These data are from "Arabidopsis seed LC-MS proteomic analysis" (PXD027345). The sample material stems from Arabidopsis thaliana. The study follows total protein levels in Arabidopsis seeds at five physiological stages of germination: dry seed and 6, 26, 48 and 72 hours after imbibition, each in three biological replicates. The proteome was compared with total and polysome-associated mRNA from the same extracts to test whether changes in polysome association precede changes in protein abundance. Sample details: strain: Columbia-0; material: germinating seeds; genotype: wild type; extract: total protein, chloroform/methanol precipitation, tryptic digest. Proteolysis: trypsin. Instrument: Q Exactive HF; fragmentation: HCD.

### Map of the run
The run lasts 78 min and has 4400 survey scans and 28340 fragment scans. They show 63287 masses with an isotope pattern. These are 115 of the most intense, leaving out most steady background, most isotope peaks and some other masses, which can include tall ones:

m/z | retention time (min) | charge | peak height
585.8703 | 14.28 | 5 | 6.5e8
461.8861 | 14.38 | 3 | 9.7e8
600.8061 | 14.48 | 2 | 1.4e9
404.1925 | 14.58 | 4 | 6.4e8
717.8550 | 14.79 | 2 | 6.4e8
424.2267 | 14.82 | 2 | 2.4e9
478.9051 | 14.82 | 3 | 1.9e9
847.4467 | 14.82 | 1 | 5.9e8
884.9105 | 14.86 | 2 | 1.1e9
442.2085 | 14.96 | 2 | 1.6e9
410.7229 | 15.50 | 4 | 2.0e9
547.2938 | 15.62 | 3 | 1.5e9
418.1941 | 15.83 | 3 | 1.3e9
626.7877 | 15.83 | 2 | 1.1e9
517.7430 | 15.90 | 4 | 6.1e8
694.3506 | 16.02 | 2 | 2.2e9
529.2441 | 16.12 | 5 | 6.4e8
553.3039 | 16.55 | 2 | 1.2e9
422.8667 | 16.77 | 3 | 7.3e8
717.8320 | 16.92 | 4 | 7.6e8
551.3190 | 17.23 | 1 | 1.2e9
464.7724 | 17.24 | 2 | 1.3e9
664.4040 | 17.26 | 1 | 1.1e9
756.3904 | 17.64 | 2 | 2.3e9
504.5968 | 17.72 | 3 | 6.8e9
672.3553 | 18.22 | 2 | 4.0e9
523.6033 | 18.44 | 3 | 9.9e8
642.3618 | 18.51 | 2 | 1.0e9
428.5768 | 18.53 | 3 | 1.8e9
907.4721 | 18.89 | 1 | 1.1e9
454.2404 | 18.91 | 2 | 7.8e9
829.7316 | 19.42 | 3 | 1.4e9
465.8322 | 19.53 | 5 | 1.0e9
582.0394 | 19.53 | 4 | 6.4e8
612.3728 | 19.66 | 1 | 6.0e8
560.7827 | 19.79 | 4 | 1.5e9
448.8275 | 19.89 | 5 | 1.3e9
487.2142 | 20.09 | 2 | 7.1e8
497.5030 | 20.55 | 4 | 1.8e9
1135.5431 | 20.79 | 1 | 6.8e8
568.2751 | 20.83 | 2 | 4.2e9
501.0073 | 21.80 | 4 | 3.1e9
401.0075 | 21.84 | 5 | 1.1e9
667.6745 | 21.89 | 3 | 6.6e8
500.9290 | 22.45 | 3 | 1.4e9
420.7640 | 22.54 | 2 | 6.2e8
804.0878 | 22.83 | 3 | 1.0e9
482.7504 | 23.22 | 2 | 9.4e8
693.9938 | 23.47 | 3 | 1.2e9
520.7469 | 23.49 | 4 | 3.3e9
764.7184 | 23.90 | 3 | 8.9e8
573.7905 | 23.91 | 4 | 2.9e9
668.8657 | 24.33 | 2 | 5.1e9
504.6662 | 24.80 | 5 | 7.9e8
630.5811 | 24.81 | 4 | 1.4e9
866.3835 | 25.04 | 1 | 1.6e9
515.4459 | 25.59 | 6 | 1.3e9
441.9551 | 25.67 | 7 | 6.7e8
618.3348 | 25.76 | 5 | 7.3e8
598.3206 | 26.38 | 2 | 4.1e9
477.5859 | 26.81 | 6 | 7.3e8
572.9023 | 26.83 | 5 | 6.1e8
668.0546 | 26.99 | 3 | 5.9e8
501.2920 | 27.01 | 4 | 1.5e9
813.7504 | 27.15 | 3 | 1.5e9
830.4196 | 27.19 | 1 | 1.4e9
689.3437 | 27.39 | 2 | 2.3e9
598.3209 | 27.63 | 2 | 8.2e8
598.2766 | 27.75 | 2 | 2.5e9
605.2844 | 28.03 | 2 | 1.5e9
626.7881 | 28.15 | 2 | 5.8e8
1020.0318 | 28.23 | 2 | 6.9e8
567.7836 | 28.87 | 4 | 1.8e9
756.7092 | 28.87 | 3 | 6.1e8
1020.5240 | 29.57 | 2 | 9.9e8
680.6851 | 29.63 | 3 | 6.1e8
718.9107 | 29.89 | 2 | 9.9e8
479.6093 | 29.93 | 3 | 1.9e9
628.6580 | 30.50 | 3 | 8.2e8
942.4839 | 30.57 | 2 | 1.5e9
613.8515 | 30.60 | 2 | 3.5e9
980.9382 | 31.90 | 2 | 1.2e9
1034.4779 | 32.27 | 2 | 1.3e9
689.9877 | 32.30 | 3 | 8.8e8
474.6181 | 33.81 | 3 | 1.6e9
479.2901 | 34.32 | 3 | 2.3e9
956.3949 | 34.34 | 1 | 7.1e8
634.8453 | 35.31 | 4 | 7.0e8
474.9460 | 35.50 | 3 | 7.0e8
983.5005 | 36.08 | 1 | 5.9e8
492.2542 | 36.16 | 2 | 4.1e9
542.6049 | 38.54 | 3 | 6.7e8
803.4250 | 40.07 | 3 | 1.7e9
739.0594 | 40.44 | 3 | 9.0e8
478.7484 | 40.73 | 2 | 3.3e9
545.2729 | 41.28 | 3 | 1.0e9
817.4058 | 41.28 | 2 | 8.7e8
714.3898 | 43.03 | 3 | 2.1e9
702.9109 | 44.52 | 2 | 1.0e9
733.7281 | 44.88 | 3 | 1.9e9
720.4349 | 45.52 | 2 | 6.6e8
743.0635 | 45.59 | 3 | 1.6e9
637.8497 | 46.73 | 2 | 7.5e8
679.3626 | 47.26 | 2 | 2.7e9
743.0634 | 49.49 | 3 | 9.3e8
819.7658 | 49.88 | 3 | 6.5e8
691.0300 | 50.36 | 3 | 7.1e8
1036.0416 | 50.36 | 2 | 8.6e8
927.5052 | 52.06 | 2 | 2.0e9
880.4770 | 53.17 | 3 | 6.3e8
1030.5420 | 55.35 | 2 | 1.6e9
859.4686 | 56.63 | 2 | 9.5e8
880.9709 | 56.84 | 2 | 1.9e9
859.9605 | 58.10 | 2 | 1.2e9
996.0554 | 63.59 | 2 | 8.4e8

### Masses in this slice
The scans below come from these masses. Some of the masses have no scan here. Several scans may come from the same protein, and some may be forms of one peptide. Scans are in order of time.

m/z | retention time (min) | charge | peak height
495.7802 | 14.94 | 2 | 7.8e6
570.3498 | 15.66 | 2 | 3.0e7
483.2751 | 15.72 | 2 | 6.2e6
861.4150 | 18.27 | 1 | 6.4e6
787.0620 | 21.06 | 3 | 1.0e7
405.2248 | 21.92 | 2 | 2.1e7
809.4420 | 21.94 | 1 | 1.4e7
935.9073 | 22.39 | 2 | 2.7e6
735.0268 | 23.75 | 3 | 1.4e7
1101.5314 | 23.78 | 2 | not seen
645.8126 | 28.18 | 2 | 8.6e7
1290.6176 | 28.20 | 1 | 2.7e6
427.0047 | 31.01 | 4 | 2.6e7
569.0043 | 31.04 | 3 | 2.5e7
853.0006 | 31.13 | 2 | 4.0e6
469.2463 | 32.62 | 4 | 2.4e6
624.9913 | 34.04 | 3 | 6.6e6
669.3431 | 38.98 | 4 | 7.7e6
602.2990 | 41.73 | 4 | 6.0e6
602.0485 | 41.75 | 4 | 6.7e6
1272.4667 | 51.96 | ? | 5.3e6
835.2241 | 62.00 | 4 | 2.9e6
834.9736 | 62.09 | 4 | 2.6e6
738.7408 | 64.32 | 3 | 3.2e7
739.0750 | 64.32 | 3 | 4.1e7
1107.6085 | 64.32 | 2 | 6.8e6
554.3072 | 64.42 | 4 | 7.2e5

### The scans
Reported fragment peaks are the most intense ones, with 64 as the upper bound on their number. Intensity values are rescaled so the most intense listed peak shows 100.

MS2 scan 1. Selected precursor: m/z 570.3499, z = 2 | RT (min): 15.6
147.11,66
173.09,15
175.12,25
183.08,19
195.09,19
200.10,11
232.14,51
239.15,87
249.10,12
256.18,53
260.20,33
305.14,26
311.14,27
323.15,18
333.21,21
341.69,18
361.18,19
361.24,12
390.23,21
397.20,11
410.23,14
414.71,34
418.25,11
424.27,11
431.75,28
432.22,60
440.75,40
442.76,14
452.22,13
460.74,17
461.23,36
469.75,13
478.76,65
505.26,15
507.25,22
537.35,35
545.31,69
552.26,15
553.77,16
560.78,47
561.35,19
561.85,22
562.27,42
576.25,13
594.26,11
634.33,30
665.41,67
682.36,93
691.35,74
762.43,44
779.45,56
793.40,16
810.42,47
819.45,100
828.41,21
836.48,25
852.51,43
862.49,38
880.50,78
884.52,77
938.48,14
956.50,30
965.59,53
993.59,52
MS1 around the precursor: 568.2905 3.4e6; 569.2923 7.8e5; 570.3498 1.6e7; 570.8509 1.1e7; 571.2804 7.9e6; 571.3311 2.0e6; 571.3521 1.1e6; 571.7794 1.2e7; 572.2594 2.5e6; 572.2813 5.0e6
Plausible peptides: {"VRPALQNTLK": 0.99}
Fragment ions: 147.11 y1, 260.20 y2, 361.24 y3, 884.52 y8, 442.76 y8^2, 256.18 b2, 424.27 b4, 537.35 b5, 665.41 b6, 333.21 b6^2, 779.45 b7, 390.23 b7^2, 880.50 b8, 440.75 b8^2, 993.59 b9, 239.15 b2-17, 762.43 b7-17, 862.49 b8-18, 431.75 b8-18^2, 852.51 a8, 965.59 a9, 561.35 p-18^2, 561.85 p-18^2 isotope

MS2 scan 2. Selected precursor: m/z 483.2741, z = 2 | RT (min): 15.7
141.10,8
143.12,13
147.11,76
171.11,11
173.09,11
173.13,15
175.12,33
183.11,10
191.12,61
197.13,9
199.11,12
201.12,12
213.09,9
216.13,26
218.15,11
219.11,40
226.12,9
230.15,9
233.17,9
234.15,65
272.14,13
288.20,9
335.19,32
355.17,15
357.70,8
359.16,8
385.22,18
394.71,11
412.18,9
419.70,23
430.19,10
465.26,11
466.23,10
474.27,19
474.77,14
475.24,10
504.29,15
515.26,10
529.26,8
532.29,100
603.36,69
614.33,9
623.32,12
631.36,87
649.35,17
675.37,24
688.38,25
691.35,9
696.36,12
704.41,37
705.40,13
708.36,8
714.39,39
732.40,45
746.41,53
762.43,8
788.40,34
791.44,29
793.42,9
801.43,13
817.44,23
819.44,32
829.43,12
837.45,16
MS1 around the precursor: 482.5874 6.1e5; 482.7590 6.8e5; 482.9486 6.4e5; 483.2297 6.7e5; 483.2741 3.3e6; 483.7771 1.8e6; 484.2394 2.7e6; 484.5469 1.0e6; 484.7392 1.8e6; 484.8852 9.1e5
Plausible peptides: {"RDLFVTSK": 0.99}
Fragment ions: 147.11 y1, 234.15 y2, 335.19 y3, 272.14 b2, 385.22 b3, 532.29 b4, 631.36 b5, 732.40 b6, 819.44 b7, 216.13 y2-18, 515.26 b4-17, 614.33 b5-17, 714.39 b6-18, 357.70 b6-18^2, 801.43 b7-18, 504.29 a4, 603.36 a5, 704.41 a6, 791.44 a7, 474.27 p-18^2, 173.13 internal VT-28, 183.11 internal VT-18, 201.12 internal VT

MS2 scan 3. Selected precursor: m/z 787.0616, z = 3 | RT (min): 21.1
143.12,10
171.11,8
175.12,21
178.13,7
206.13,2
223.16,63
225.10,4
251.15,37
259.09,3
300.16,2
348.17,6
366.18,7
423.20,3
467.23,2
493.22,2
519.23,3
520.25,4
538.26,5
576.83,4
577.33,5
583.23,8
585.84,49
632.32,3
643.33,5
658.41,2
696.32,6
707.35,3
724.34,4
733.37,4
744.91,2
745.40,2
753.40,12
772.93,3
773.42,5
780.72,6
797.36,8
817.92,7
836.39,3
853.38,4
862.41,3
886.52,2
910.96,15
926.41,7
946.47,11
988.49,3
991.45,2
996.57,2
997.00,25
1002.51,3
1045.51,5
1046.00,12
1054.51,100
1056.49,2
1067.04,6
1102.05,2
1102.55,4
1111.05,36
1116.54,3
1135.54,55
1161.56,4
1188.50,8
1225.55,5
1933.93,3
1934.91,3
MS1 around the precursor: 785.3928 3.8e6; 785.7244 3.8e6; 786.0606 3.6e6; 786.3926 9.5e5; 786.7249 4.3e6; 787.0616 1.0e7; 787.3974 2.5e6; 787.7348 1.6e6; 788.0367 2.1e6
Plausible peptides: {"HIDTAWEYGDQREVGQGIKR at M+1": 0.99}
Fragment ions: 175.12 y1, 658.41 y6, 886.52 y8, 585.84 y10^2, 753.40 y13^2, 817.92 y14^2, 910.96 y15^2, 946.47 y16^2, 997.00 y17^2, 1054.51 y18^2, 1111.05 y19^2, 251.15 b2, 366.18 b3, 467.23 b4, 538.26 b5, 724.34 b6, 853.38 b7, 1188.50 b10, 576.83 y10-18^2, 577.33 y10-17^2, 988.49 y17-17^2, 1045.51 y18-18^2, 1046.00 y18-17^2, 1102.05 y19-18^2, 1102.55 y19-17^2, 348.17 b3-18, 520.25 b5-18, 223.16 a2, 780.72 p-18^3, 143.12 internal GI-28, 171.11 internal GI

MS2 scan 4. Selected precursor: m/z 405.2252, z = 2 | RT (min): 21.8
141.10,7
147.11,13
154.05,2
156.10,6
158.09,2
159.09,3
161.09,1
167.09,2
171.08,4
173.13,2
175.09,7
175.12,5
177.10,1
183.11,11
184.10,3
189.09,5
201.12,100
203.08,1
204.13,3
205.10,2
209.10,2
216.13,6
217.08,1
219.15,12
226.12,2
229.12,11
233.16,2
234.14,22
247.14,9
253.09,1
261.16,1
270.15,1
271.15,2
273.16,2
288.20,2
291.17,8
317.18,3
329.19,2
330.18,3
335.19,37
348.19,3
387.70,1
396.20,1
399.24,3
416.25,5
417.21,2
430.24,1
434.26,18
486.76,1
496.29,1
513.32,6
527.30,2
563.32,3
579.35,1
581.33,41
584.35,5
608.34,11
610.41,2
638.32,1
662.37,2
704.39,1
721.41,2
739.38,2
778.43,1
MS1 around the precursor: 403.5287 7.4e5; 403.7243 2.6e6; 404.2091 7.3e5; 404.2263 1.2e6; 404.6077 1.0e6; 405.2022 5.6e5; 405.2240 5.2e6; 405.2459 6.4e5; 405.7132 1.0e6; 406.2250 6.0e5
Against scan 2, this peptide measures about 156.10 Da lighter. Shared peaks include that scan's y1, y2 and y3. Shifted by that mass: scan 2's b3 to 229.12 (b2 here).
Plausible peptides: {"DLFVTSK": 0.99}
Fragment ions: 147.11 y1, 234.14 y2, 335.19 y3, 434.26 y4, 581.33 y5, 291.17 y5^2, 229.12 b2, 216.13 y2-18, 317.18 y3-18, 416.25 y4-18, 563.32 y5-18, 201.12 a2, 348.19 a3, 161.09 internal TS-28, 171.08 internal TS-18, 189.09 internal TS, 219.15 internal FV-28, 233.16 internal LF-28, 247.14 internal FV, 261.16 internal LF

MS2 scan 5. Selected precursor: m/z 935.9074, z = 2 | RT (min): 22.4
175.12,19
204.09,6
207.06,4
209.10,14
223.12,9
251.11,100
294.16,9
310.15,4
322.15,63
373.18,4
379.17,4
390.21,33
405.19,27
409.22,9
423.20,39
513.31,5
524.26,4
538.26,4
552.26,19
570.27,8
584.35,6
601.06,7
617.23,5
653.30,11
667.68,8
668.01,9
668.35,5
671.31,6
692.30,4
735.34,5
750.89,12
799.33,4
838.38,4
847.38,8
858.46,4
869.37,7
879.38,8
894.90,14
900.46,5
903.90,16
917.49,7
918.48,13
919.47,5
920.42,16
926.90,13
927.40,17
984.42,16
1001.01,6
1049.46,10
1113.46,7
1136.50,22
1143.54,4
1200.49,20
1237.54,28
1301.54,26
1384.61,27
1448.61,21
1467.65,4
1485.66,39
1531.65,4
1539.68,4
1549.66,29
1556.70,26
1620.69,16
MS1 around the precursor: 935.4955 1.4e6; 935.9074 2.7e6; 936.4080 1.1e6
Plausible peptides: {"[+42.0106]-AHATFTSEGQNM[+15.9949]ESFR": 0.99}
Fragment ions: 175.12 y1, 409.22 y3, 538.26 y4, 927.40 y7, 984.42 y8, 1113.46 y9, 1200.49 y10, 1301.54 y11, 1448.61 y12, 1549.66 y13, 1620.69 y14, 879.38 y15^2, 251.11 b2, 322.15 b3, 423.20 b4, 570.27 b5, 671.31 b6, 735.34 y6-64, 920.42 y8-64, 1049.46 y9-64, 1136.50 y10-64, 1237.54 y11-64, 1384.61 y12-64, 1485.66 y13-64, 1531.65 y13-18, 1556.70 y14-64, 847.38 y15-64^2, 405.19 b4-18, 552.26 b5-18, 653.30 b6-18, 869.37 b8-18, 223.12 a2, 294.16 a3, 903.90 p-64^2, 926.90 p-18^2, 209.10 internal HA, 310.15 internal HAT

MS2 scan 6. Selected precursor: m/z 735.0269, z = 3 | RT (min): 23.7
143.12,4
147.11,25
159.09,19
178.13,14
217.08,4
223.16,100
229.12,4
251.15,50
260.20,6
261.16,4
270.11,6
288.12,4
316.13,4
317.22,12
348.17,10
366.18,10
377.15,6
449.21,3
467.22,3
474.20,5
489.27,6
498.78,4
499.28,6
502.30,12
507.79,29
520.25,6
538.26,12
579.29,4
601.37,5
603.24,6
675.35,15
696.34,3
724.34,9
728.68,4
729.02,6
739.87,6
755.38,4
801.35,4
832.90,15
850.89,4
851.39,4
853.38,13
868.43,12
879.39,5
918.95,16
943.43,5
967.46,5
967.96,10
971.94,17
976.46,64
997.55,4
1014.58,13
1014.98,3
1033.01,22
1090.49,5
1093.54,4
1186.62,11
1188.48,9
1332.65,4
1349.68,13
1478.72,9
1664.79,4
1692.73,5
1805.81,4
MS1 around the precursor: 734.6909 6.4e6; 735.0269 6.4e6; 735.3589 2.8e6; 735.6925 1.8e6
Plausible peptides: {"HIDTAWEYGDQREVGQGIK at M+1": 0.99}
Fragment ions: 147.11 y1, 260.20 y2, 317.22 y3, 502.30 y5, 601.37 y6, 1014.58 y9, 507.79 y9^2, 1186.62 y11, 1349.68 y12, 675.35 y12^2, 1478.72 y13, 739.87 y13^2, 1664.79 y14, 832.90 y14^2, 868.43 y15^2, 918.95 y16^2, 976.46 y17^2, 1033.01 y18^2, 251.15 b2, 366.18 b3, 467.22 b4, 538.26 b5, 724.34 b6, 853.38 b7, 801.35 b13^2, 850.89 b14^2, 879.39 b15^2, 943.43 b16^2, 971.94 b17^2, 997.55 y9-17, 498.78 y9-18^2, 499.28 y9-17^2, 1332.65 y12-17, 967.46 y17-18^2, 967.96 y17-17^2, 348.17 b3-18, 449.21 b4-18, 520.25 b5-18, 223.16 a2, 696.34 a6, 729.02 p-17^3, 217.08 internal DT, 229.12 internal ID, 270.11 internal DTA-18, 288.12 internal DTA, 316.13 internal WE, 474.20 internal DTAW, 159.09 immonium W, 851.39 b14^2 isotope

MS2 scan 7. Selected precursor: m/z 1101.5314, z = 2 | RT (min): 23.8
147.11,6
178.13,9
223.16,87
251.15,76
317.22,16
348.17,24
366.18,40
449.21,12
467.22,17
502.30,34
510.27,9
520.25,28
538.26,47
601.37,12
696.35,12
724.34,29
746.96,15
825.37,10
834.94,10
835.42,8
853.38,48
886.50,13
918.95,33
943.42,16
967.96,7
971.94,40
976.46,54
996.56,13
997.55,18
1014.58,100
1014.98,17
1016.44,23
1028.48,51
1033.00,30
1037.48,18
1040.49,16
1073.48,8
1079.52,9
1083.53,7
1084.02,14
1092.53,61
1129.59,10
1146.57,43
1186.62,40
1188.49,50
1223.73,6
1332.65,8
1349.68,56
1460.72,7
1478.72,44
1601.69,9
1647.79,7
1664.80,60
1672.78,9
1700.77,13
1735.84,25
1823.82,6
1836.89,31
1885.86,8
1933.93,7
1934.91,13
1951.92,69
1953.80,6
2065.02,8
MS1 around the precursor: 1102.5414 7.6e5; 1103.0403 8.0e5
Plausible peptides: {"HIDTAWEYGDQREVGQGIK": 0.99}
Fragment ions: 147.11 y1, 317.22 y3, 502.30 y5, 601.37 y6, 1014.58 y9, 1129.59 y10, 1186.62 y11, 1349.68 y12, 1478.72 y13, 1664.80 y14, 1735.84 y15, 1836.89 y16, 918.95 y16^2, 1951.92 y17, 976.46 y17^2, 1033.00 y18^2, 251.15 b2, 366.18 b3, 467.22 b4, 538.26 b5, 724.34 b6, 853.38 b7, 1016.44 b8, 1188.49 b10, 1601.69 b13, 1700.77 b14, 943.42 b16^2, 971.94 b17^2, 1028.48 b18^2, 996.56 y9-18, 997.55 y9-17, 1332.65 y12-17, 1460.72 y13-18, 1647.79 y14-17, 348.17 b3-18, 449.21 b4-18, 520.25 b5-18, 223.16 a2, 510.27 a5, 696.35 a6, 1672.78 a14, 1092.53 p-18^2

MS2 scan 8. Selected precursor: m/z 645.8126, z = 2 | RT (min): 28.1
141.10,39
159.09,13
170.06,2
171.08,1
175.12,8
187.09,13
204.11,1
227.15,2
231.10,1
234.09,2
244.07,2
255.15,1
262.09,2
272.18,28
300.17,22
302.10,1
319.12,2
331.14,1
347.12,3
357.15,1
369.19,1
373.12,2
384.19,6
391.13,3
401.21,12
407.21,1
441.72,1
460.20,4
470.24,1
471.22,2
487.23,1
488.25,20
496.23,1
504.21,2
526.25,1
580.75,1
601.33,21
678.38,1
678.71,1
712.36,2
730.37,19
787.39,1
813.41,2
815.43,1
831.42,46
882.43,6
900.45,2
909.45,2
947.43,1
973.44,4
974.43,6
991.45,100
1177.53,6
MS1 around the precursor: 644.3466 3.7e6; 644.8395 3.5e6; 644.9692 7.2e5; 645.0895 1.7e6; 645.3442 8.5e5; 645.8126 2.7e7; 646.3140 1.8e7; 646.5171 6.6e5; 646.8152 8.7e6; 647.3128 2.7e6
Plausible peptides: {"LWC[+57.0215]TELSPER": 0.99}
Fragment ions: 175.12 y1, 401.21 y3, 488.25 y4, 601.33 y5, 730.37 y6, 831.42 y7, 991.45 y8, 496.23 y8^2, 1177.53 y9, 300.17 b2, 460.20 b3, 384.19 y3-17, 470.24 y4-18, 471.22 y4-17, 712.36 y6-18, 813.41 y7-18, 407.21 y7-18^2, 973.44 y8-18, 974.43 y8-17, 487.23 y8-18^2, 580.75 y9-17^2, 272.18 a2, 231.10 internal TE, 234.09 internal C[+57.0215]T-28, 244.07 internal C[+57.0215]T-18, 262.09 internal C[+57.0215]T, 319.12 internal WC[+57.0215]-28, 347.12 internal WC[+57.0215], 373.12 internal C[+57.0215]TE-18, 391.13 internal C[+57.0215]TE, 504.21 internal C[+57.0215]TEL, 159.09 immonium W

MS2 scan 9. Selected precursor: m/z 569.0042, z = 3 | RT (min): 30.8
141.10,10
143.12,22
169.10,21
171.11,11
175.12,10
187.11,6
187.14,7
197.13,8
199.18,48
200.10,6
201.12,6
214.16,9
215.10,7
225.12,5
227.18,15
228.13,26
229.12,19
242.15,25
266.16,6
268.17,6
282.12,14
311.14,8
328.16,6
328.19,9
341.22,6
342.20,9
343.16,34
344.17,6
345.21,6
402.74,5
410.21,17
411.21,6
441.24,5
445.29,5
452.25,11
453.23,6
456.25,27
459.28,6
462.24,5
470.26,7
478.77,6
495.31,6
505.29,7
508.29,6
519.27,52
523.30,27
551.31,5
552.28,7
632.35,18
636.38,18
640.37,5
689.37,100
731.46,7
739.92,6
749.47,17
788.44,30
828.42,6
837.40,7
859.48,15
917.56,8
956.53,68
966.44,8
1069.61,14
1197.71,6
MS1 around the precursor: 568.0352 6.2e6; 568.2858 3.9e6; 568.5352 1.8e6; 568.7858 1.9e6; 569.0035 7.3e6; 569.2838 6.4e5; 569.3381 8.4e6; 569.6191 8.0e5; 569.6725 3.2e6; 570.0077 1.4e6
Plausible peptides: {"LLSGHKIPAVGLGTWR": 0.99}
Fragment ions: 175.12 y1, 462.24 y3, 519.27 y4, 632.35 y5, 689.37 y6, 788.44 y7, 859.48 y8, 956.53 y9, 478.77 y9^2, 1069.61 y10, 1197.71 y11, 739.92 y14^2, 227.18 b2, 508.29 b5, 636.38 b6, 749.47 b7, 917.56 b9, 459.28 b9^2, 344.17 y2-17, 731.46 b7-18, 199.18 a2, 141.10 internal PA-28, 143.12 internal AV-28, 169.10 internal PA, 171.11 internal AV, 201.12 internal LS, 228.13 internal AVG, 266.16 internal HK, 268.17 internal PAV, 282.12 internal SGH, 341.22 internal AVGL, 410.21 internal SGHK

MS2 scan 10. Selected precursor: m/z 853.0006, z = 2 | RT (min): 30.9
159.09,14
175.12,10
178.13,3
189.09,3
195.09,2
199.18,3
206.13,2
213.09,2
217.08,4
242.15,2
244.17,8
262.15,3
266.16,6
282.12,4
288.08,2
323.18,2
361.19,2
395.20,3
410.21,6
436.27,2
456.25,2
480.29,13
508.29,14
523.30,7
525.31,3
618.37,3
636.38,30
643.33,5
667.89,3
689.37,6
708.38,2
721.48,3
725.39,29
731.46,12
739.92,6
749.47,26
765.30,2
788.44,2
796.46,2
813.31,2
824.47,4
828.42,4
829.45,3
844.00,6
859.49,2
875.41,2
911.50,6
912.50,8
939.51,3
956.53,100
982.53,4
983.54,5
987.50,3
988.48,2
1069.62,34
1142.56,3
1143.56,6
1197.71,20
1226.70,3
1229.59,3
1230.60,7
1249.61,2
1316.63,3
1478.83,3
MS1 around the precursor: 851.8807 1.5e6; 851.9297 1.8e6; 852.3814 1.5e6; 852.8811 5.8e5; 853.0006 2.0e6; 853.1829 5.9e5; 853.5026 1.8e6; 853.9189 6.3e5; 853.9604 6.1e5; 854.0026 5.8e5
Same neutral mass as scan 9, in a different charge state and at about the same time. The peaks in common include scan 9's y1, y6, y7, y8, y9, y10, y11 and y14^2.
Plausible peptides: {"LLSGHKIPAVGLGTWR": 0.99}
Fragment ions: 175.12 y1, 689.37 y6, 788.44 y7, 859.49 y8, 956.53 y9, 1069.62 y10, 1197.71 y11, 667.89 y12^2, 1478.83 y14, 739.92 y14^2, 796.46 y15^2, 508.29 b5, 636.38 b6, 749.47 b7, 939.51 y9-17, 618.37 b6-18, 731.46 b7-18, 199.18 a2, 480.29 a5, 844.00 p-18^2, 195.09 internal GH, 266.16 internal HK, 282.12 internal SGH, 323.18 internal GHK, 395.20 internal LSGH, 410.21 internal SGHK, 436.27 internal GHKI, 159.09 immonium W

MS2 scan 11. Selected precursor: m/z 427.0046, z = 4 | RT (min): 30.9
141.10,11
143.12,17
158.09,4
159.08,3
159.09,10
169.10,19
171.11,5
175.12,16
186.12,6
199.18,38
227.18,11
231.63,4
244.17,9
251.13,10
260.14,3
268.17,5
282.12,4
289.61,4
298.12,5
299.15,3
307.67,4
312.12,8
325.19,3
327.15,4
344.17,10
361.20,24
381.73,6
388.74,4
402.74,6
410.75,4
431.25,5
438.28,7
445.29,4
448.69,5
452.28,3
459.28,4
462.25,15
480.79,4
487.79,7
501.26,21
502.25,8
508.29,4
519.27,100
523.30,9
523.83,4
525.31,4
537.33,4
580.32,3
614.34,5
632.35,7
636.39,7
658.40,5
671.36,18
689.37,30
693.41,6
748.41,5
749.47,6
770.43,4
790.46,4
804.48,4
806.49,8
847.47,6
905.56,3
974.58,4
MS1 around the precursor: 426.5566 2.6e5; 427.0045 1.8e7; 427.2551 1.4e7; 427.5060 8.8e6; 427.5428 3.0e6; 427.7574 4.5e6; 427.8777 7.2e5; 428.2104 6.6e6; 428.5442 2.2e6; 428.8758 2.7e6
The same neutral mass as scan 9, in a different charge state and at about the same time. Shared peaks include scan 9's b6, b7, b9^2, y1, y3, y4, y5 and y6.
Plausible peptides: {"LLSGHKIPAVGLGTWR": 0.99}
Fragment ions: 175.12 y1, 361.20 y2, 462.25 y3, 231.63 y3^2, 519.27 y4, 260.14 y4^2, 632.35 y5, 689.37 y6, 227.18 b2, 508.29 b5, 636.39 b6, 749.47 b7, 459.28 b9^2, 537.33 b11^2, 158.09 y1-17, 344.17 y2-17, 501.26 y4-18, 251.13 y4-18^2, 614.34 y5-18, 307.67 y5-18^2, 671.36 y6-18, 770.43 y7-18, 199.18 a2, 141.10 internal PA-28, 143.12 internal AV-28, 159.08 internal GT, 169.10 internal PA, 171.11 internal AV, 268.17 internal PAV, 282.12 internal SGH, 325.19 internal PAVG, 159.09 immonium W

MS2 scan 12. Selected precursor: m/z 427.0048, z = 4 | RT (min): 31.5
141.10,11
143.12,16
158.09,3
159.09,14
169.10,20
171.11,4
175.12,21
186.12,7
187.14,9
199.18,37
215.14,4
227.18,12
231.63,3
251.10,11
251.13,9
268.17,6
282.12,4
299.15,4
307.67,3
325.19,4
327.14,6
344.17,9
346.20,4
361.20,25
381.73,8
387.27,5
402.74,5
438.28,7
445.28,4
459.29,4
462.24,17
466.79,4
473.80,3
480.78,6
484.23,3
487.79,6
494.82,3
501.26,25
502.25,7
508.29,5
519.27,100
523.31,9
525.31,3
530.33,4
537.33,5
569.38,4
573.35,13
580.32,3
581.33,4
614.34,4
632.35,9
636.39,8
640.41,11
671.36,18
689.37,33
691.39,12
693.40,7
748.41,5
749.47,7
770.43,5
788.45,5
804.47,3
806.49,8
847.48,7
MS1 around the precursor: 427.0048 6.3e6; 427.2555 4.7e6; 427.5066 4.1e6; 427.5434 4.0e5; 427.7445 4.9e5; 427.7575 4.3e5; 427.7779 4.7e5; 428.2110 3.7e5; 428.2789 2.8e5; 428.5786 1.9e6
Same neutral mass as scan 9, at another charge. Shared peaks include scan 9's b6, b7, b9^2, y1, y3, y4, y5 and y6.
Plausible peptides: {"LLSGHKIPAVGLGTWR": 0.99}
Fragment ions: 175.12 y1, 361.20 y2, 462.24 y3, 231.63 y3^2, 519.27 y4, 632.35 y5, 689.37 y6, 227.18 b2, 508.29 b5, 636.39 b6, 749.47 b7, 459.29 b9^2, 537.33 b11^2, 158.09 y1-17, 344.17 y2-17, 501.26 y4-18, 251.13 y4-18^2, 614.34 y5-18, 307.67 y5-18^2, 671.36 y6-18, 770.43 y7-18, 199.18 a2, 141.10 internal PA-28, 143.12 internal AV-28, 169.10 internal PA, 171.11 internal AV, 268.17 internal PAV, 282.12 internal SGH, 325.19 internal PAVG, 159.09 immonium W

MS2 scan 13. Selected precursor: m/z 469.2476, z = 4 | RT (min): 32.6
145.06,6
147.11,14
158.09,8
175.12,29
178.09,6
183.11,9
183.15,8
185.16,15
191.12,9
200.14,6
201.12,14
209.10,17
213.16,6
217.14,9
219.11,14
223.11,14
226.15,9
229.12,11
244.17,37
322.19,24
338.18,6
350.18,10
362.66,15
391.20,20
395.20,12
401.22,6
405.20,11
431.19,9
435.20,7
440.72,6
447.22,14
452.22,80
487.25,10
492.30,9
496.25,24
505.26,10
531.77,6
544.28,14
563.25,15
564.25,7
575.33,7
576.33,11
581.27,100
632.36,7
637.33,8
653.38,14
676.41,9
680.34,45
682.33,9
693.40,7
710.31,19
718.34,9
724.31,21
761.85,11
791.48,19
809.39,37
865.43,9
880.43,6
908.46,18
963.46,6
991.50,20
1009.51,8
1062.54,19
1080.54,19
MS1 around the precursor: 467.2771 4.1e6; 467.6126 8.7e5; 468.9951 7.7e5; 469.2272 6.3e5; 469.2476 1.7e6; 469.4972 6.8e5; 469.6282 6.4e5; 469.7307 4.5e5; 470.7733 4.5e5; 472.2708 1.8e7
Plausible peptides: {"SGSQAAHAVVTAIVEGGYR at M+1": 0.99}
Fragment ions: 175.12 y1, 338.18 y2, 395.20 y3, 452.22 y4, 581.27 y5, 680.34 y6, 145.06 b2, 431.19 b5, 710.31 b8, 809.39 b9, 405.20 b9^2, 908.46 b10, 1009.51 b11, 505.26 b11^2, 1080.54 b12, 158.09 y1-17, 435.20 y4-17, 563.25 y5-18, 564.25 y5-17, 991.50 b11-18, 496.25 b11-18^2, 1062.54 b12-18, 531.77 b12-18^2, 183.11 internal VT-18, 185.16 internal IV-28, 201.12 internal VT, 209.10 internal AH, 213.16 internal IV, 229.12 internal VE

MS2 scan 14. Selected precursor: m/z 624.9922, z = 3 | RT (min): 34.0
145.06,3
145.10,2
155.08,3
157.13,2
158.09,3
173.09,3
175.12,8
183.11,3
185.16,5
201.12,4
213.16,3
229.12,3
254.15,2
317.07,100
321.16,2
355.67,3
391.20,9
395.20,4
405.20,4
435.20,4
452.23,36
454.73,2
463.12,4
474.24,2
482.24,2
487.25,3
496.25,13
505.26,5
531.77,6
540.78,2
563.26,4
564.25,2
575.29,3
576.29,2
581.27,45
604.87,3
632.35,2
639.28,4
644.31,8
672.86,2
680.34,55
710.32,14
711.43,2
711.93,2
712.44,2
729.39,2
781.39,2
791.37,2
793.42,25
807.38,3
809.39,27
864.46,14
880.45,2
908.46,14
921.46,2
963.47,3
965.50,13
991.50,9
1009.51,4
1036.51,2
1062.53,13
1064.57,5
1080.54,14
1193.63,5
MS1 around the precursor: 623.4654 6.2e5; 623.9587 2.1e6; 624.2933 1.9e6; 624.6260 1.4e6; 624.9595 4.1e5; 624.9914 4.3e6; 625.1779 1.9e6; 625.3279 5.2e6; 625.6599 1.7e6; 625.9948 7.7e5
Plausible peptides: {"SGSQAAHAVVTAIVEGGYR": 0.99}
Fragment ions: 175.12 y1, 395.20 y3, 452.23 y4, 581.27 y5, 680.34 y6, 793.42 y7, 864.46 y8, 965.50 y9, 1064.57 y10, 145.06 b2, 639.28 b7, 710.32 b8, 355.67 b8^2, 809.39 b9, 405.20 b9^2, 908.46 b10, 454.73 b10^2, 1009.51 b11, 505.26 b11^2, 1080.54 b12, 540.78 b12^2, 1193.63 b13, 158.09 y1-17, 321.16 y2-17, 435.20 y4-17, 563.26 y5-18, 564.25 y5-17, 791.37 b9-18, 991.50 b11-18, 496.25 b11-18^2, 1062.53 b12-18, 531.77 b12-18^2, 145.10 internal TA-28, 155.08 internal TA-18, 173.09 internal TA, 183.11 internal VT-18, 185.16 internal IV-28, 201.12 internal VT, 213.16 internal IV, 229.12 internal VE

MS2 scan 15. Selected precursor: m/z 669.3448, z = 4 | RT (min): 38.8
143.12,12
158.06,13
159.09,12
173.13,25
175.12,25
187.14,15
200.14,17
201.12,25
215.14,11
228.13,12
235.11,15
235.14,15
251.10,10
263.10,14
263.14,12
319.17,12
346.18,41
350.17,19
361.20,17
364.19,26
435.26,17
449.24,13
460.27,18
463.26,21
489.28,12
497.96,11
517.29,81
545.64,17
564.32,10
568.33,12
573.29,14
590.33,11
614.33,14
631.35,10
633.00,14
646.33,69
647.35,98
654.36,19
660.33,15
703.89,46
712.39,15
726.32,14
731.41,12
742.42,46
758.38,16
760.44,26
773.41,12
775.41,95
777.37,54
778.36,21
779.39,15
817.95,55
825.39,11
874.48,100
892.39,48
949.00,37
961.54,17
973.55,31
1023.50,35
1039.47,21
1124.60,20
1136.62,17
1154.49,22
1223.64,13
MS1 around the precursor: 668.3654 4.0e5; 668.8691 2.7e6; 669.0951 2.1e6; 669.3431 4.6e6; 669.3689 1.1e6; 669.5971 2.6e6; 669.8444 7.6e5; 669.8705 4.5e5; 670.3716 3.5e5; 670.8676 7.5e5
Plausible peptides: {"LREGASKPPKAGDVLDFDMEGVWR at M+1": 0.99}
Fragment ions: 175.12 y1, 361.20 y2, 460.27 y3, 517.29 y4, 646.33 y5, 777.37 y6, 892.39 y7, 1039.47 y8, 1154.49 y9, 614.33 b6, 742.42 b7, 568.33 b11^2, 654.36 b13^2, 703.89 b14^2, 760.44 b15^2, 817.95 b16^2, 545.64 b16^3, 949.00 b18^2, 633.00 b18^3, 200.14 internal KA, 235.11 internal DF-28, 263.10 internal DF, 159.09 immonium W

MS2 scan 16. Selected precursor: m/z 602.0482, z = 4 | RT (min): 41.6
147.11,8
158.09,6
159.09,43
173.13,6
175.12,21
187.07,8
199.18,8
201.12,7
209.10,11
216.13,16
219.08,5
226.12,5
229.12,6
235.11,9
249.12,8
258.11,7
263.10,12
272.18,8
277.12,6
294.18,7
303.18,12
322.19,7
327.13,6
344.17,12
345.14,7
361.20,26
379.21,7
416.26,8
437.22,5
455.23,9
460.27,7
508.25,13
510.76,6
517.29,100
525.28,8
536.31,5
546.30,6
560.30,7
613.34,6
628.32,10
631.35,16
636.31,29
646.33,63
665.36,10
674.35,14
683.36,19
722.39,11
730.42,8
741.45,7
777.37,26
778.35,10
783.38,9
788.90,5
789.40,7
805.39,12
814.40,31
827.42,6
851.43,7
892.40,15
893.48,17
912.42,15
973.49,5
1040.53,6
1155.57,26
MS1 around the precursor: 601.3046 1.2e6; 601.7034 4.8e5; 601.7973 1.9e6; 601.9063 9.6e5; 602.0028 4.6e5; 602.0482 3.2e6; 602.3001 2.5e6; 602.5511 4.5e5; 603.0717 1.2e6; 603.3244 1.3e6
Plausible peptides: {"EGASKPPKAGDVLDFDMEGVWR at M+1": 0.99}
Fragment ions: 175.12 y1, 361.20 y2, 460.27 y3, 517.29 y4, 646.33 y5, 777.37 y6, 892.40 y7, 187.07 b2, 258.11 b3, 345.14 b4, 683.36 b14^2, 814.40 b16^2, 158.09 y1-17, 344.17 y2-17, 628.32 y5-18, 327.13 b4-18, 455.23 b5-18, 510.76 b11-18^2, 560.30 b12-18^2, 674.35 b14-18^2, 805.39 b16-18^2, 201.12 internal LD-28, 216.13 internal SK, 229.12 internal LD, 235.11 internal DF-28, 263.10 internal DF, 159.09 immonium W

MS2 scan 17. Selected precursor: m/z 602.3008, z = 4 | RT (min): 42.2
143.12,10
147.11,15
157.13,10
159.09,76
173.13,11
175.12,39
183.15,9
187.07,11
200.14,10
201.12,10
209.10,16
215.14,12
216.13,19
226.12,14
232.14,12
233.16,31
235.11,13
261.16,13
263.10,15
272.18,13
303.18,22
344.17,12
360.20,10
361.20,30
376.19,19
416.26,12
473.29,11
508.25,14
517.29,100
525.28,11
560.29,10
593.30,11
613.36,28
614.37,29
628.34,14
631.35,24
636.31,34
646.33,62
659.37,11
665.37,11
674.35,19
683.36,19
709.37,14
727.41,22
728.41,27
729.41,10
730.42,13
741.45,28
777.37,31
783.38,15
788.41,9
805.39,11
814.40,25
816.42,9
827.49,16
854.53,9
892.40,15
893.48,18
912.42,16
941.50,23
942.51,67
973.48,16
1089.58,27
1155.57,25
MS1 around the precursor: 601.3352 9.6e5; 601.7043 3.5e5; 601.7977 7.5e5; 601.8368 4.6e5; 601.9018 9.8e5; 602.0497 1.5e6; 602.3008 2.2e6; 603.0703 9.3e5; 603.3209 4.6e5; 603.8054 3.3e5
Plausible peptides: {"EGASKPPKAGDVLDFDMEGVWR at M+2": 0.90}
Fragment ions: 175.12 y1, 361.20 y2, 517.29 y4, 646.33 y5, 777.37 y6, 892.40 y7, 187.07 b2, 683.36 b14^2, 814.40 b16^2, 344.17 y2-17, 560.29 b12-18^2, 674.35 b14-18^2, 805.39 b16-18^2, 376.19 internal LDF, 159.09 immonium W

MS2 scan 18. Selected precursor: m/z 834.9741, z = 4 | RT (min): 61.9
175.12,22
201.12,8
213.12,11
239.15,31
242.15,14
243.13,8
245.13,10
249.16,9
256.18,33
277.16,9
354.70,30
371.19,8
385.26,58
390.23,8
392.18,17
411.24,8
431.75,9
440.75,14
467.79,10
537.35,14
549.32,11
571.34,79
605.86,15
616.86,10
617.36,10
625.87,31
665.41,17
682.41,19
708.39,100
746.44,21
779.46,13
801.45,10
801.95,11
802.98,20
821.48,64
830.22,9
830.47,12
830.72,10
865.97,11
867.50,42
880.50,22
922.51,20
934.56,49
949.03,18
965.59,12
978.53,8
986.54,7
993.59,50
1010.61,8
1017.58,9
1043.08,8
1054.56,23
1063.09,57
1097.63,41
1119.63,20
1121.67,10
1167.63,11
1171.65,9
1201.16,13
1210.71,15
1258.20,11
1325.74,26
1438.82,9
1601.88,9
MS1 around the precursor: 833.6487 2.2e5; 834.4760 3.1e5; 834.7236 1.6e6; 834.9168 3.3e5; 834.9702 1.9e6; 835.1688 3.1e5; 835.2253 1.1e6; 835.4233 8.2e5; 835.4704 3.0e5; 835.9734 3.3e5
Plausible peptides: {"VRPALQNTLKELQLEYLDLYLIHWPIR at M+2": 0.99}
Fragment ions: 175.12 y1, 385.26 y3, 571.34 y4, 708.39 y5, 354.70 y5^2, 821.48 y6, 411.24 y6^2, 934.56 y7, 467.79 y7^2, 1097.63 y8, 549.32 y8^2, 1210.71 y9, 605.86 y9^2, 1325.74 y10, 1438.82 y11, 1601.88 y12, 801.45 y12^2, 865.97 y13^2, 922.51 y14^2, 986.54 y15^2, 1043.08 y16^2, 1171.65 y18^2, 256.18 b2, 537.35 b5, 665.41 b6, 779.46 b7, 390.23 b7^2, 880.50 b8, 440.75 b8^2, 993.59 b9, 1121.67 b10, 625.87 b11^2, 682.41 b12^2, 746.44 b13^2, 802.98 b14^2, 867.50 b15^2, 949.03 b16^2, 1063.09 b18^2, 1119.63 b19^2, 1201.16 b20^2, 239.15 b2-17, 431.75 b8-18^2, 616.86 b11-18^2, 965.59 a9, 830.22 p-17^4, 242.15 internal LQ, 243.13 internal EL, 249.16 internal YL-28, 277.16 internal YL, 371.19 internal ELQ, 392.18 internal YLD, 617.36 b11-18^2 isotope, 801.95 y12^2 isotope, 830.47 p-17^4 isotope, 830.72 p-17^4 2nd isotope

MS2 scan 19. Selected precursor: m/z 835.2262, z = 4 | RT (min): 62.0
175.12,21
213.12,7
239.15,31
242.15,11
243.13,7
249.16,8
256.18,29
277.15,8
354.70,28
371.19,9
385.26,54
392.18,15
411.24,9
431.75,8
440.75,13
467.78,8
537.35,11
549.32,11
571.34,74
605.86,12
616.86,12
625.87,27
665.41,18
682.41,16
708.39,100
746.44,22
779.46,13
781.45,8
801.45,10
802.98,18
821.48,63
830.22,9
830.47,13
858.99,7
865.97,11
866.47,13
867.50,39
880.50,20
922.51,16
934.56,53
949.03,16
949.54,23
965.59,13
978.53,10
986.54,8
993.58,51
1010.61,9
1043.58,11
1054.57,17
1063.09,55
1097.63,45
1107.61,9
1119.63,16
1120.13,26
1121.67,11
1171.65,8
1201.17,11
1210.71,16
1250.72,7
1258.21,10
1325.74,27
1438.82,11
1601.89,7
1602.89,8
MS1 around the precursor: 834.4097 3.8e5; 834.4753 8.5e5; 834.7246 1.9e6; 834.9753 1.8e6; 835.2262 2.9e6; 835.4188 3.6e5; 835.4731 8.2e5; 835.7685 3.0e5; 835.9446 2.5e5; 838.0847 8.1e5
Plausible peptides: {"VRPALQNTLKELQLEYLDLYLIHWPIR at M+3": 0.99}
Fragment ions: 175.12 y1, 385.26 y3, 571.34 y4, 708.39 y5, 354.70 y5^2, 821.48 y6, 411.24 y6^2, 934.56 y7, 467.78 y7^2, 1097.63 y8, 549.32 y8^2, 1210.71 y9, 605.86 y9^2, 1325.74 y10, 1438.82 y11, 1601.89 y12, 801.45 y12^2, 865.97 y13^2, 922.51 y14^2, 986.54 y15^2, 1107.61 y17^2, 1171.65 y18^2, 256.18 b2, 537.35 b5, 665.41 b6, 779.46 b7, 880.50 b8, 440.75 b8^2, 993.58 b9, 1121.67 b10, 1250.72 b11, 625.87 b11^2, 682.41 b12^2, 746.44 b13^2, 802.98 b14^2, 867.50 b15^2, 949.03 b16^2, 1063.09 b18^2, 1119.63 b19^2, 1201.17 b20^2, 239.15 b2-17, 431.75 b8-18^2, 616.86 b11-18^2, 858.99 b15-17^2, 1054.57 b18-17^2, 965.59 a9, 830.22 p-17^4, 242.15 internal LQ, 243.13 internal EL, 249.16 internal YL-28, 277.15 internal YL, 371.19 internal ELQ, 392.18 internal YLD, 830.47 p-17^4 isotope, 866.47 y13^2 isotope, 949.54 b16^2 isotope, 1120.13 b19^2 isotope, 1602.89 y12 isotope

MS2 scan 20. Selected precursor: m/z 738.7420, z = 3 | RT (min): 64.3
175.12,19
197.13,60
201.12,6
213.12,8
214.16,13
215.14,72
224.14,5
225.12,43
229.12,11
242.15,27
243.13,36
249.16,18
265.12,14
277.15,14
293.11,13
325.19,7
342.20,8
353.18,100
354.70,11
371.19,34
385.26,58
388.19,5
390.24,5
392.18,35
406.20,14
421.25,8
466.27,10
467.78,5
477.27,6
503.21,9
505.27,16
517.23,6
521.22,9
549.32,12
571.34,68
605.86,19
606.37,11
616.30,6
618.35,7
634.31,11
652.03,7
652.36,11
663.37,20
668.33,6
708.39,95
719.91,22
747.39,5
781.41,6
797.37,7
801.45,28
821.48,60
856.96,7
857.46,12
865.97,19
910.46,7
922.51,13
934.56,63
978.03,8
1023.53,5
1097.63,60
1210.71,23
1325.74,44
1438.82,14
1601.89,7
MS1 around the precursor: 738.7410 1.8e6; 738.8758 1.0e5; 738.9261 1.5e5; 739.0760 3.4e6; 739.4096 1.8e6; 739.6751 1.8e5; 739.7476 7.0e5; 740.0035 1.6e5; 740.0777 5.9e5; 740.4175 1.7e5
Plausible peptides: {"ELQLEYLDLYLIHWPIR": 0.99}
Fragment ions: 175.12 y1, 385.26 y3, 571.34 y4, 708.39 y5, 354.70 y5^2, 821.48 y6, 934.56 y7, 467.78 y7^2, 1097.63 y8, 549.32 y8^2, 1210.71 y9, 605.86 y9^2, 1325.74 y10, 663.37 y10^2, 1438.82 y11, 719.91 y11^2, 1601.89 y12, 801.45 y12^2, 865.97 y13^2, 922.51 y14^2, 243.13 b2, 371.19 b3, 856.96 y13-18^2, 857.46 y13-17^2, 978.03 y15-17^2, 225.12 b2-18, 353.18 b3-18, 466.27 b4-18, 215.14 a2, 201.12 internal LD-28, 214.16 internal LQ-28, 229.12 internal LD, 242.15 internal LQ, 249.16 internal YL-28, 265.12 internal EY-28, 277.15 internal YL, 293.11 internal EY, 342.20 internal LDL, 388.19 internal LEY-18, 390.24 internal LYL, 392.18 internal YLD, 406.20 internal LEY, 505.27 internal YLDL, 521.22 internal EYLD

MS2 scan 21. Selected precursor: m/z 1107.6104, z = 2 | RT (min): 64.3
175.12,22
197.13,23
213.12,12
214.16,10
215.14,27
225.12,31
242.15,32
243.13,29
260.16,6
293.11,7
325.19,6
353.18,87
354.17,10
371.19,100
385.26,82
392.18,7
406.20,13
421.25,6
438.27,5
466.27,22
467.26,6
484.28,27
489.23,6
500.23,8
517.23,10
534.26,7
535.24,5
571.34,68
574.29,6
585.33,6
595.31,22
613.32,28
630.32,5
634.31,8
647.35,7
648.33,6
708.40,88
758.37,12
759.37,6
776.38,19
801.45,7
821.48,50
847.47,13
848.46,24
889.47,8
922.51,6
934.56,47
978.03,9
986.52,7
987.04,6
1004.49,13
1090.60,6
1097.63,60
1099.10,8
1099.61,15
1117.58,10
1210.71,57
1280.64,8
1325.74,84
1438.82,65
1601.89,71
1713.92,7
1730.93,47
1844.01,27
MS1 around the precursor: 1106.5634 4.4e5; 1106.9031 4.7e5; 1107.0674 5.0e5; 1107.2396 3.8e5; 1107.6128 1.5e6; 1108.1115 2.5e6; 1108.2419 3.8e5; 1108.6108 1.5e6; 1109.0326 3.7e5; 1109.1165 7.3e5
Same neutral mass as scan 20, in a different charge state and at about the same time. The peaks in common include scan 20's y7, y8, y9, y10, y11, y12, y12^2 and y14^2.
Plausible peptides: {"ELQLEYLDLYLIHWPIR": 0.99}
Fragment ions: 175.12 y1, 385.26 y3, 571.34 y4, 708.40 y5, 821.48 y6, 934.56 y7, 1097.63 y8, 1210.71 y9, 1325.74 y10, 1438.82 y11, 1601.89 y12, 801.45 y12^2, 1730.93 y13, 1844.01 y14, 922.51 y14^2, 243.13 b2, 371.19 b3, 484.28 b4, 613.32 b5, 776.38 b6, 889.47 b7, 1004.49 b8, 1117.58 b9, 1280.64 b10, 978.03 y15-17^2, 225.12 b2-18, 353.18 b3-18, 466.27 b4-18, 595.31 b5-18, 758.37 b6-18, 215.14 a2, 585.33 a5, 1099.10 p-17^2, 214.16 internal LQ-28, 242.15 internal LQ, 293.11 internal EY, 392.18 internal YLD, 406.20 internal LEY, 534.26 internal QLEY, 1099.61 p-17^2 isotope

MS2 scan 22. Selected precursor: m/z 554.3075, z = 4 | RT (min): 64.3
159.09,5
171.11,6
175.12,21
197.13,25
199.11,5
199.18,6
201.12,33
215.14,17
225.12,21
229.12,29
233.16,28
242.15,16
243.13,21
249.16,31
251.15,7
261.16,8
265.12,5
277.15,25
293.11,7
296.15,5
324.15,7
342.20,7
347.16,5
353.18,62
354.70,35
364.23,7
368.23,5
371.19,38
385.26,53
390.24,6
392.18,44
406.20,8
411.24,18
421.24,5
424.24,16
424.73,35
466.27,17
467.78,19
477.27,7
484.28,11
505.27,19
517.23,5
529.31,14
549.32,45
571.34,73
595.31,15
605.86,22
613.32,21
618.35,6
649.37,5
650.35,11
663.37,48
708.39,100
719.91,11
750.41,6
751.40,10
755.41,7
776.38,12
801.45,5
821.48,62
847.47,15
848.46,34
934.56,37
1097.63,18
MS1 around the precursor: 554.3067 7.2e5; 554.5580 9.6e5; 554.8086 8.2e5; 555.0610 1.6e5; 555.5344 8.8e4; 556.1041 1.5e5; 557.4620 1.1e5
Same neutral mass as scan 20, in a different charge state and at about the same time. Recurring here: scan 20's y7, y7^2, y8, y8^2, y9^2, y10^2, y11^2 and y12^2.
Plausible peptides: {"ELQLEYLDLYLIHWPIR": 0.99}
Fragment ions: 175.12 y1, 385.26 y3, 571.34 y4, 708.39 y5, 354.70 y5^2, 821.48 y6, 411.24 y6^2, 934.56 y7, 467.78 y7^2, 1097.63 y8, 549.32 y8^2, 605.86 y9^2, 663.37 y10^2, 719.91 y11^2, 801.45 y12^2, 243.13 b2, 371.19 b3, 484.28 b4, 613.32 b5, 776.38 b6, 368.23 y3-17, 225.12 b2-18, 353.18 b3-18, 466.27 b4-18, 595.31 b5-18, 215.14 a2, 201.12 internal LD-28, 229.12 internal LD, 242.15 internal LQ, 249.16 internal YL-28, 251.15 internal IH, 265.12 internal EY-28, 277.15 internal YL, 293.11 internal EY, 296.15 internal HW-28, 324.15 internal HW, 342.20 internal LDL, 364.23 internal LIH, 390.24 internal LYL, 392.18 internal YLD, 406.20 internal LEY, 505.27 internal YLDL, 159.09 immonium W

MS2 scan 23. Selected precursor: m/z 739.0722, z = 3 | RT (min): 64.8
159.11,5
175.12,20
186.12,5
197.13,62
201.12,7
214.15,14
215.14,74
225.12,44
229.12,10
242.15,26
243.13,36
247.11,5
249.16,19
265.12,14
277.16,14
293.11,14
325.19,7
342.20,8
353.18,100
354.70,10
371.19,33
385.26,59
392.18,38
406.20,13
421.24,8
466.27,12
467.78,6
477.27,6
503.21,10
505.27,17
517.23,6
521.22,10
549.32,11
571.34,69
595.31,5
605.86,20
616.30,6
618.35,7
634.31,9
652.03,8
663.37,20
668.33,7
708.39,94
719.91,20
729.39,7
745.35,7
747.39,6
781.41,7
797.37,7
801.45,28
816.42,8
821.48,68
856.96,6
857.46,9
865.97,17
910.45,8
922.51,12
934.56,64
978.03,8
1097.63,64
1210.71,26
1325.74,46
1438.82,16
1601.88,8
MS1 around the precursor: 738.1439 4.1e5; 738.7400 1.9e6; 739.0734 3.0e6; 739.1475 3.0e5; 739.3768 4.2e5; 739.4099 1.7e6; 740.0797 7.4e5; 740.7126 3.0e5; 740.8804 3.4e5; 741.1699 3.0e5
Plausible peptides: {"ELQLEYLDLYLIHWPIR at M+1": 0.99}
Fragment ions: 175.12 y1, 385.26 y3, 571.34 y4, 708.39 y5, 354.70 y5^2, 821.48 y6, 934.56 y7, 467.78 y7^2, 1097.63 y8, 549.32 y8^2, 1210.71 y9, 605.86 y9^2, 1325.74 y10, 663.37 y10^2, 1438.82 y11, 719.91 y11^2, 1601.88 y12, 801.45 y12^2, 865.97 y13^2, 922.51 y14^2, 243.13 b2, 371.19 b3, 856.96 y13-18^2, 857.46 y13-17^2, 978.03 y15-17^2, 225.12 b2-18, 353.18 b3-18, 466.27 b4-18, 595.31 b5-18, 215.14 a2, 201.12 internal LD-28, 214.15 internal LQ-28, 229.12 internal LD, 242.15 internal LQ, 249.16 internal YL-28, 265.12 internal EY-28, 277.16 internal YL, 293.11 internal EY, 342.20 internal LDL, 392.18 internal YLD, 406.20 internal LEY, 505.27 internal YLDL, 521.22 internal EYLD

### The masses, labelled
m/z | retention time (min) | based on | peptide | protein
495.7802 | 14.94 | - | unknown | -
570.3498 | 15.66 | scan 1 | VRPALQNTLK | NAD(P)-linked oxidoreductase superfamily protein (F4K9G7)
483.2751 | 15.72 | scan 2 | RDLFVTSK | NAD(P)-linked oxidoreductase superfamily protein (F4K9G7)
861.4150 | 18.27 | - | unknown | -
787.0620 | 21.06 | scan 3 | HIDTAWEYGDQREVGQGIKR at M+1 | NAD(P)-linked oxidoreductase superfamily protein (F4K9G7)
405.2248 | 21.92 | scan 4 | DLFVTSK | NAD(P)-linked oxidoreductase superfamily protein (F4K9G7)
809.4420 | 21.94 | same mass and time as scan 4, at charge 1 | DLFVTSK | NAD(P)-linked oxidoreductase superfamily protein (F4K9G7)
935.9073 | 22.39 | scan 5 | [+42.0106]-AHATFTSEGQNM[+15.9949]ESFR | NAD(P)-linked oxidoreductase superfamily protein (F4K9G7)
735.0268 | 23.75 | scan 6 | HIDTAWEYGDQREVGQGIK at M+1 | NAD(P)-linked oxidoreductase superfamily protein (F4K9G7)
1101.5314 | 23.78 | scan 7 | HIDTAWEYGDQREVGQGIK | NAD(P)-linked oxidoreductase superfamily protein (F4K9G7)
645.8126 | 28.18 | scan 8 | LWC[+57.0215]TELSPER | a variant or close relative of NAD(P)-linked oxidoreductase superfamily protein (F4K9G7)
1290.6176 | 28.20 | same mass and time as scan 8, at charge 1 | LWC[+57.0215]TELSPER | a variant or close relative of NAD(P)-linked oxidoreductase superfamily protein (F4K9G7)
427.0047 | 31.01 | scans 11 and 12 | LLSGHKIPAVGLGTWR | NAD(P)-linked oxidoreductase superfamily protein (F4K9G7)
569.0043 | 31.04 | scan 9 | LLSGHKIPAVGLGTWR | NAD(P)-linked oxidoreductase superfamily protein (F4K9G7)
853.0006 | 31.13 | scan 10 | LLSGHKIPAVGLGTWR | NAD(P)-linked oxidoreductase superfamily protein (F4K9G7)
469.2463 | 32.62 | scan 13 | SGSQAAHAVVTAIVEGGYR at M+1 | NAD(P)-linked oxidoreductase superfamily protein (F4K9G7)
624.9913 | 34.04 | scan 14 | SGSQAAHAVVTAIVEGGYR | NAD(P)-linked oxidoreductase superfamily protein (F4K9G7)
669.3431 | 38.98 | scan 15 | LREGASKPPKAGDVLDFDMEGVWR at M+1 | NAD(P)-linked oxidoreductase superfamily protein (F4K9G7)
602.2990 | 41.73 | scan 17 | EGASKPPKAGDVLDFDMEGVWR at M+2 | NAD(P)-linked oxidoreductase superfamily protein (F4K9G7)
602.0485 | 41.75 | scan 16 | EGASKPPKAGDVLDFDMEGVWR at M+1 | NAD(P)-linked oxidoreductase superfamily protein (F4K9G7)
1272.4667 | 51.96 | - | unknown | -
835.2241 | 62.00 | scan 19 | VRPALQNTLKELQLEYLDLYLIHWPIR at M+3 | NAD(P)-linked oxidoreductase superfamily protein (F4K9G7)
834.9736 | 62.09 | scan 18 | VRPALQNTLKELQLEYLDLYLIHWPIR at M+2 | NAD(P)-linked oxidoreductase superfamily protein (F4K9G7)
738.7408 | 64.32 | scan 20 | ELQLEYLDLYLIHWPIR | NAD(P)-linked oxidoreductase superfamily protein (F4K9G7)
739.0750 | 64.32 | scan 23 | ELQLEYLDLYLIHWPIR at M+1 | NAD(P)-linked oxidoreductase superfamily protein (F4K9G7)
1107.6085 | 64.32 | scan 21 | ELQLEYLDLYLIHWPIR | NAD(P)-linked oxidoreductase superfamily protein (F4K9G7)
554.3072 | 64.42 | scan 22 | ELQLEYLDLYLIHWPIR | NAD(P)-linked oxidoreductase superfamily protein (F4K9G7)

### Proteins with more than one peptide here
- Scans 1, 2, 3, 4, 5, 6, 7, 8, 9, 10, 11, 12, 13, 14, 15, 16, 17, 18, 19, 20, 21, 22 and 23: 13 peptides of NAD(P)-linked oxidoreductase superfamily protein (At5g01670, F4K9G7) or of its close relatives.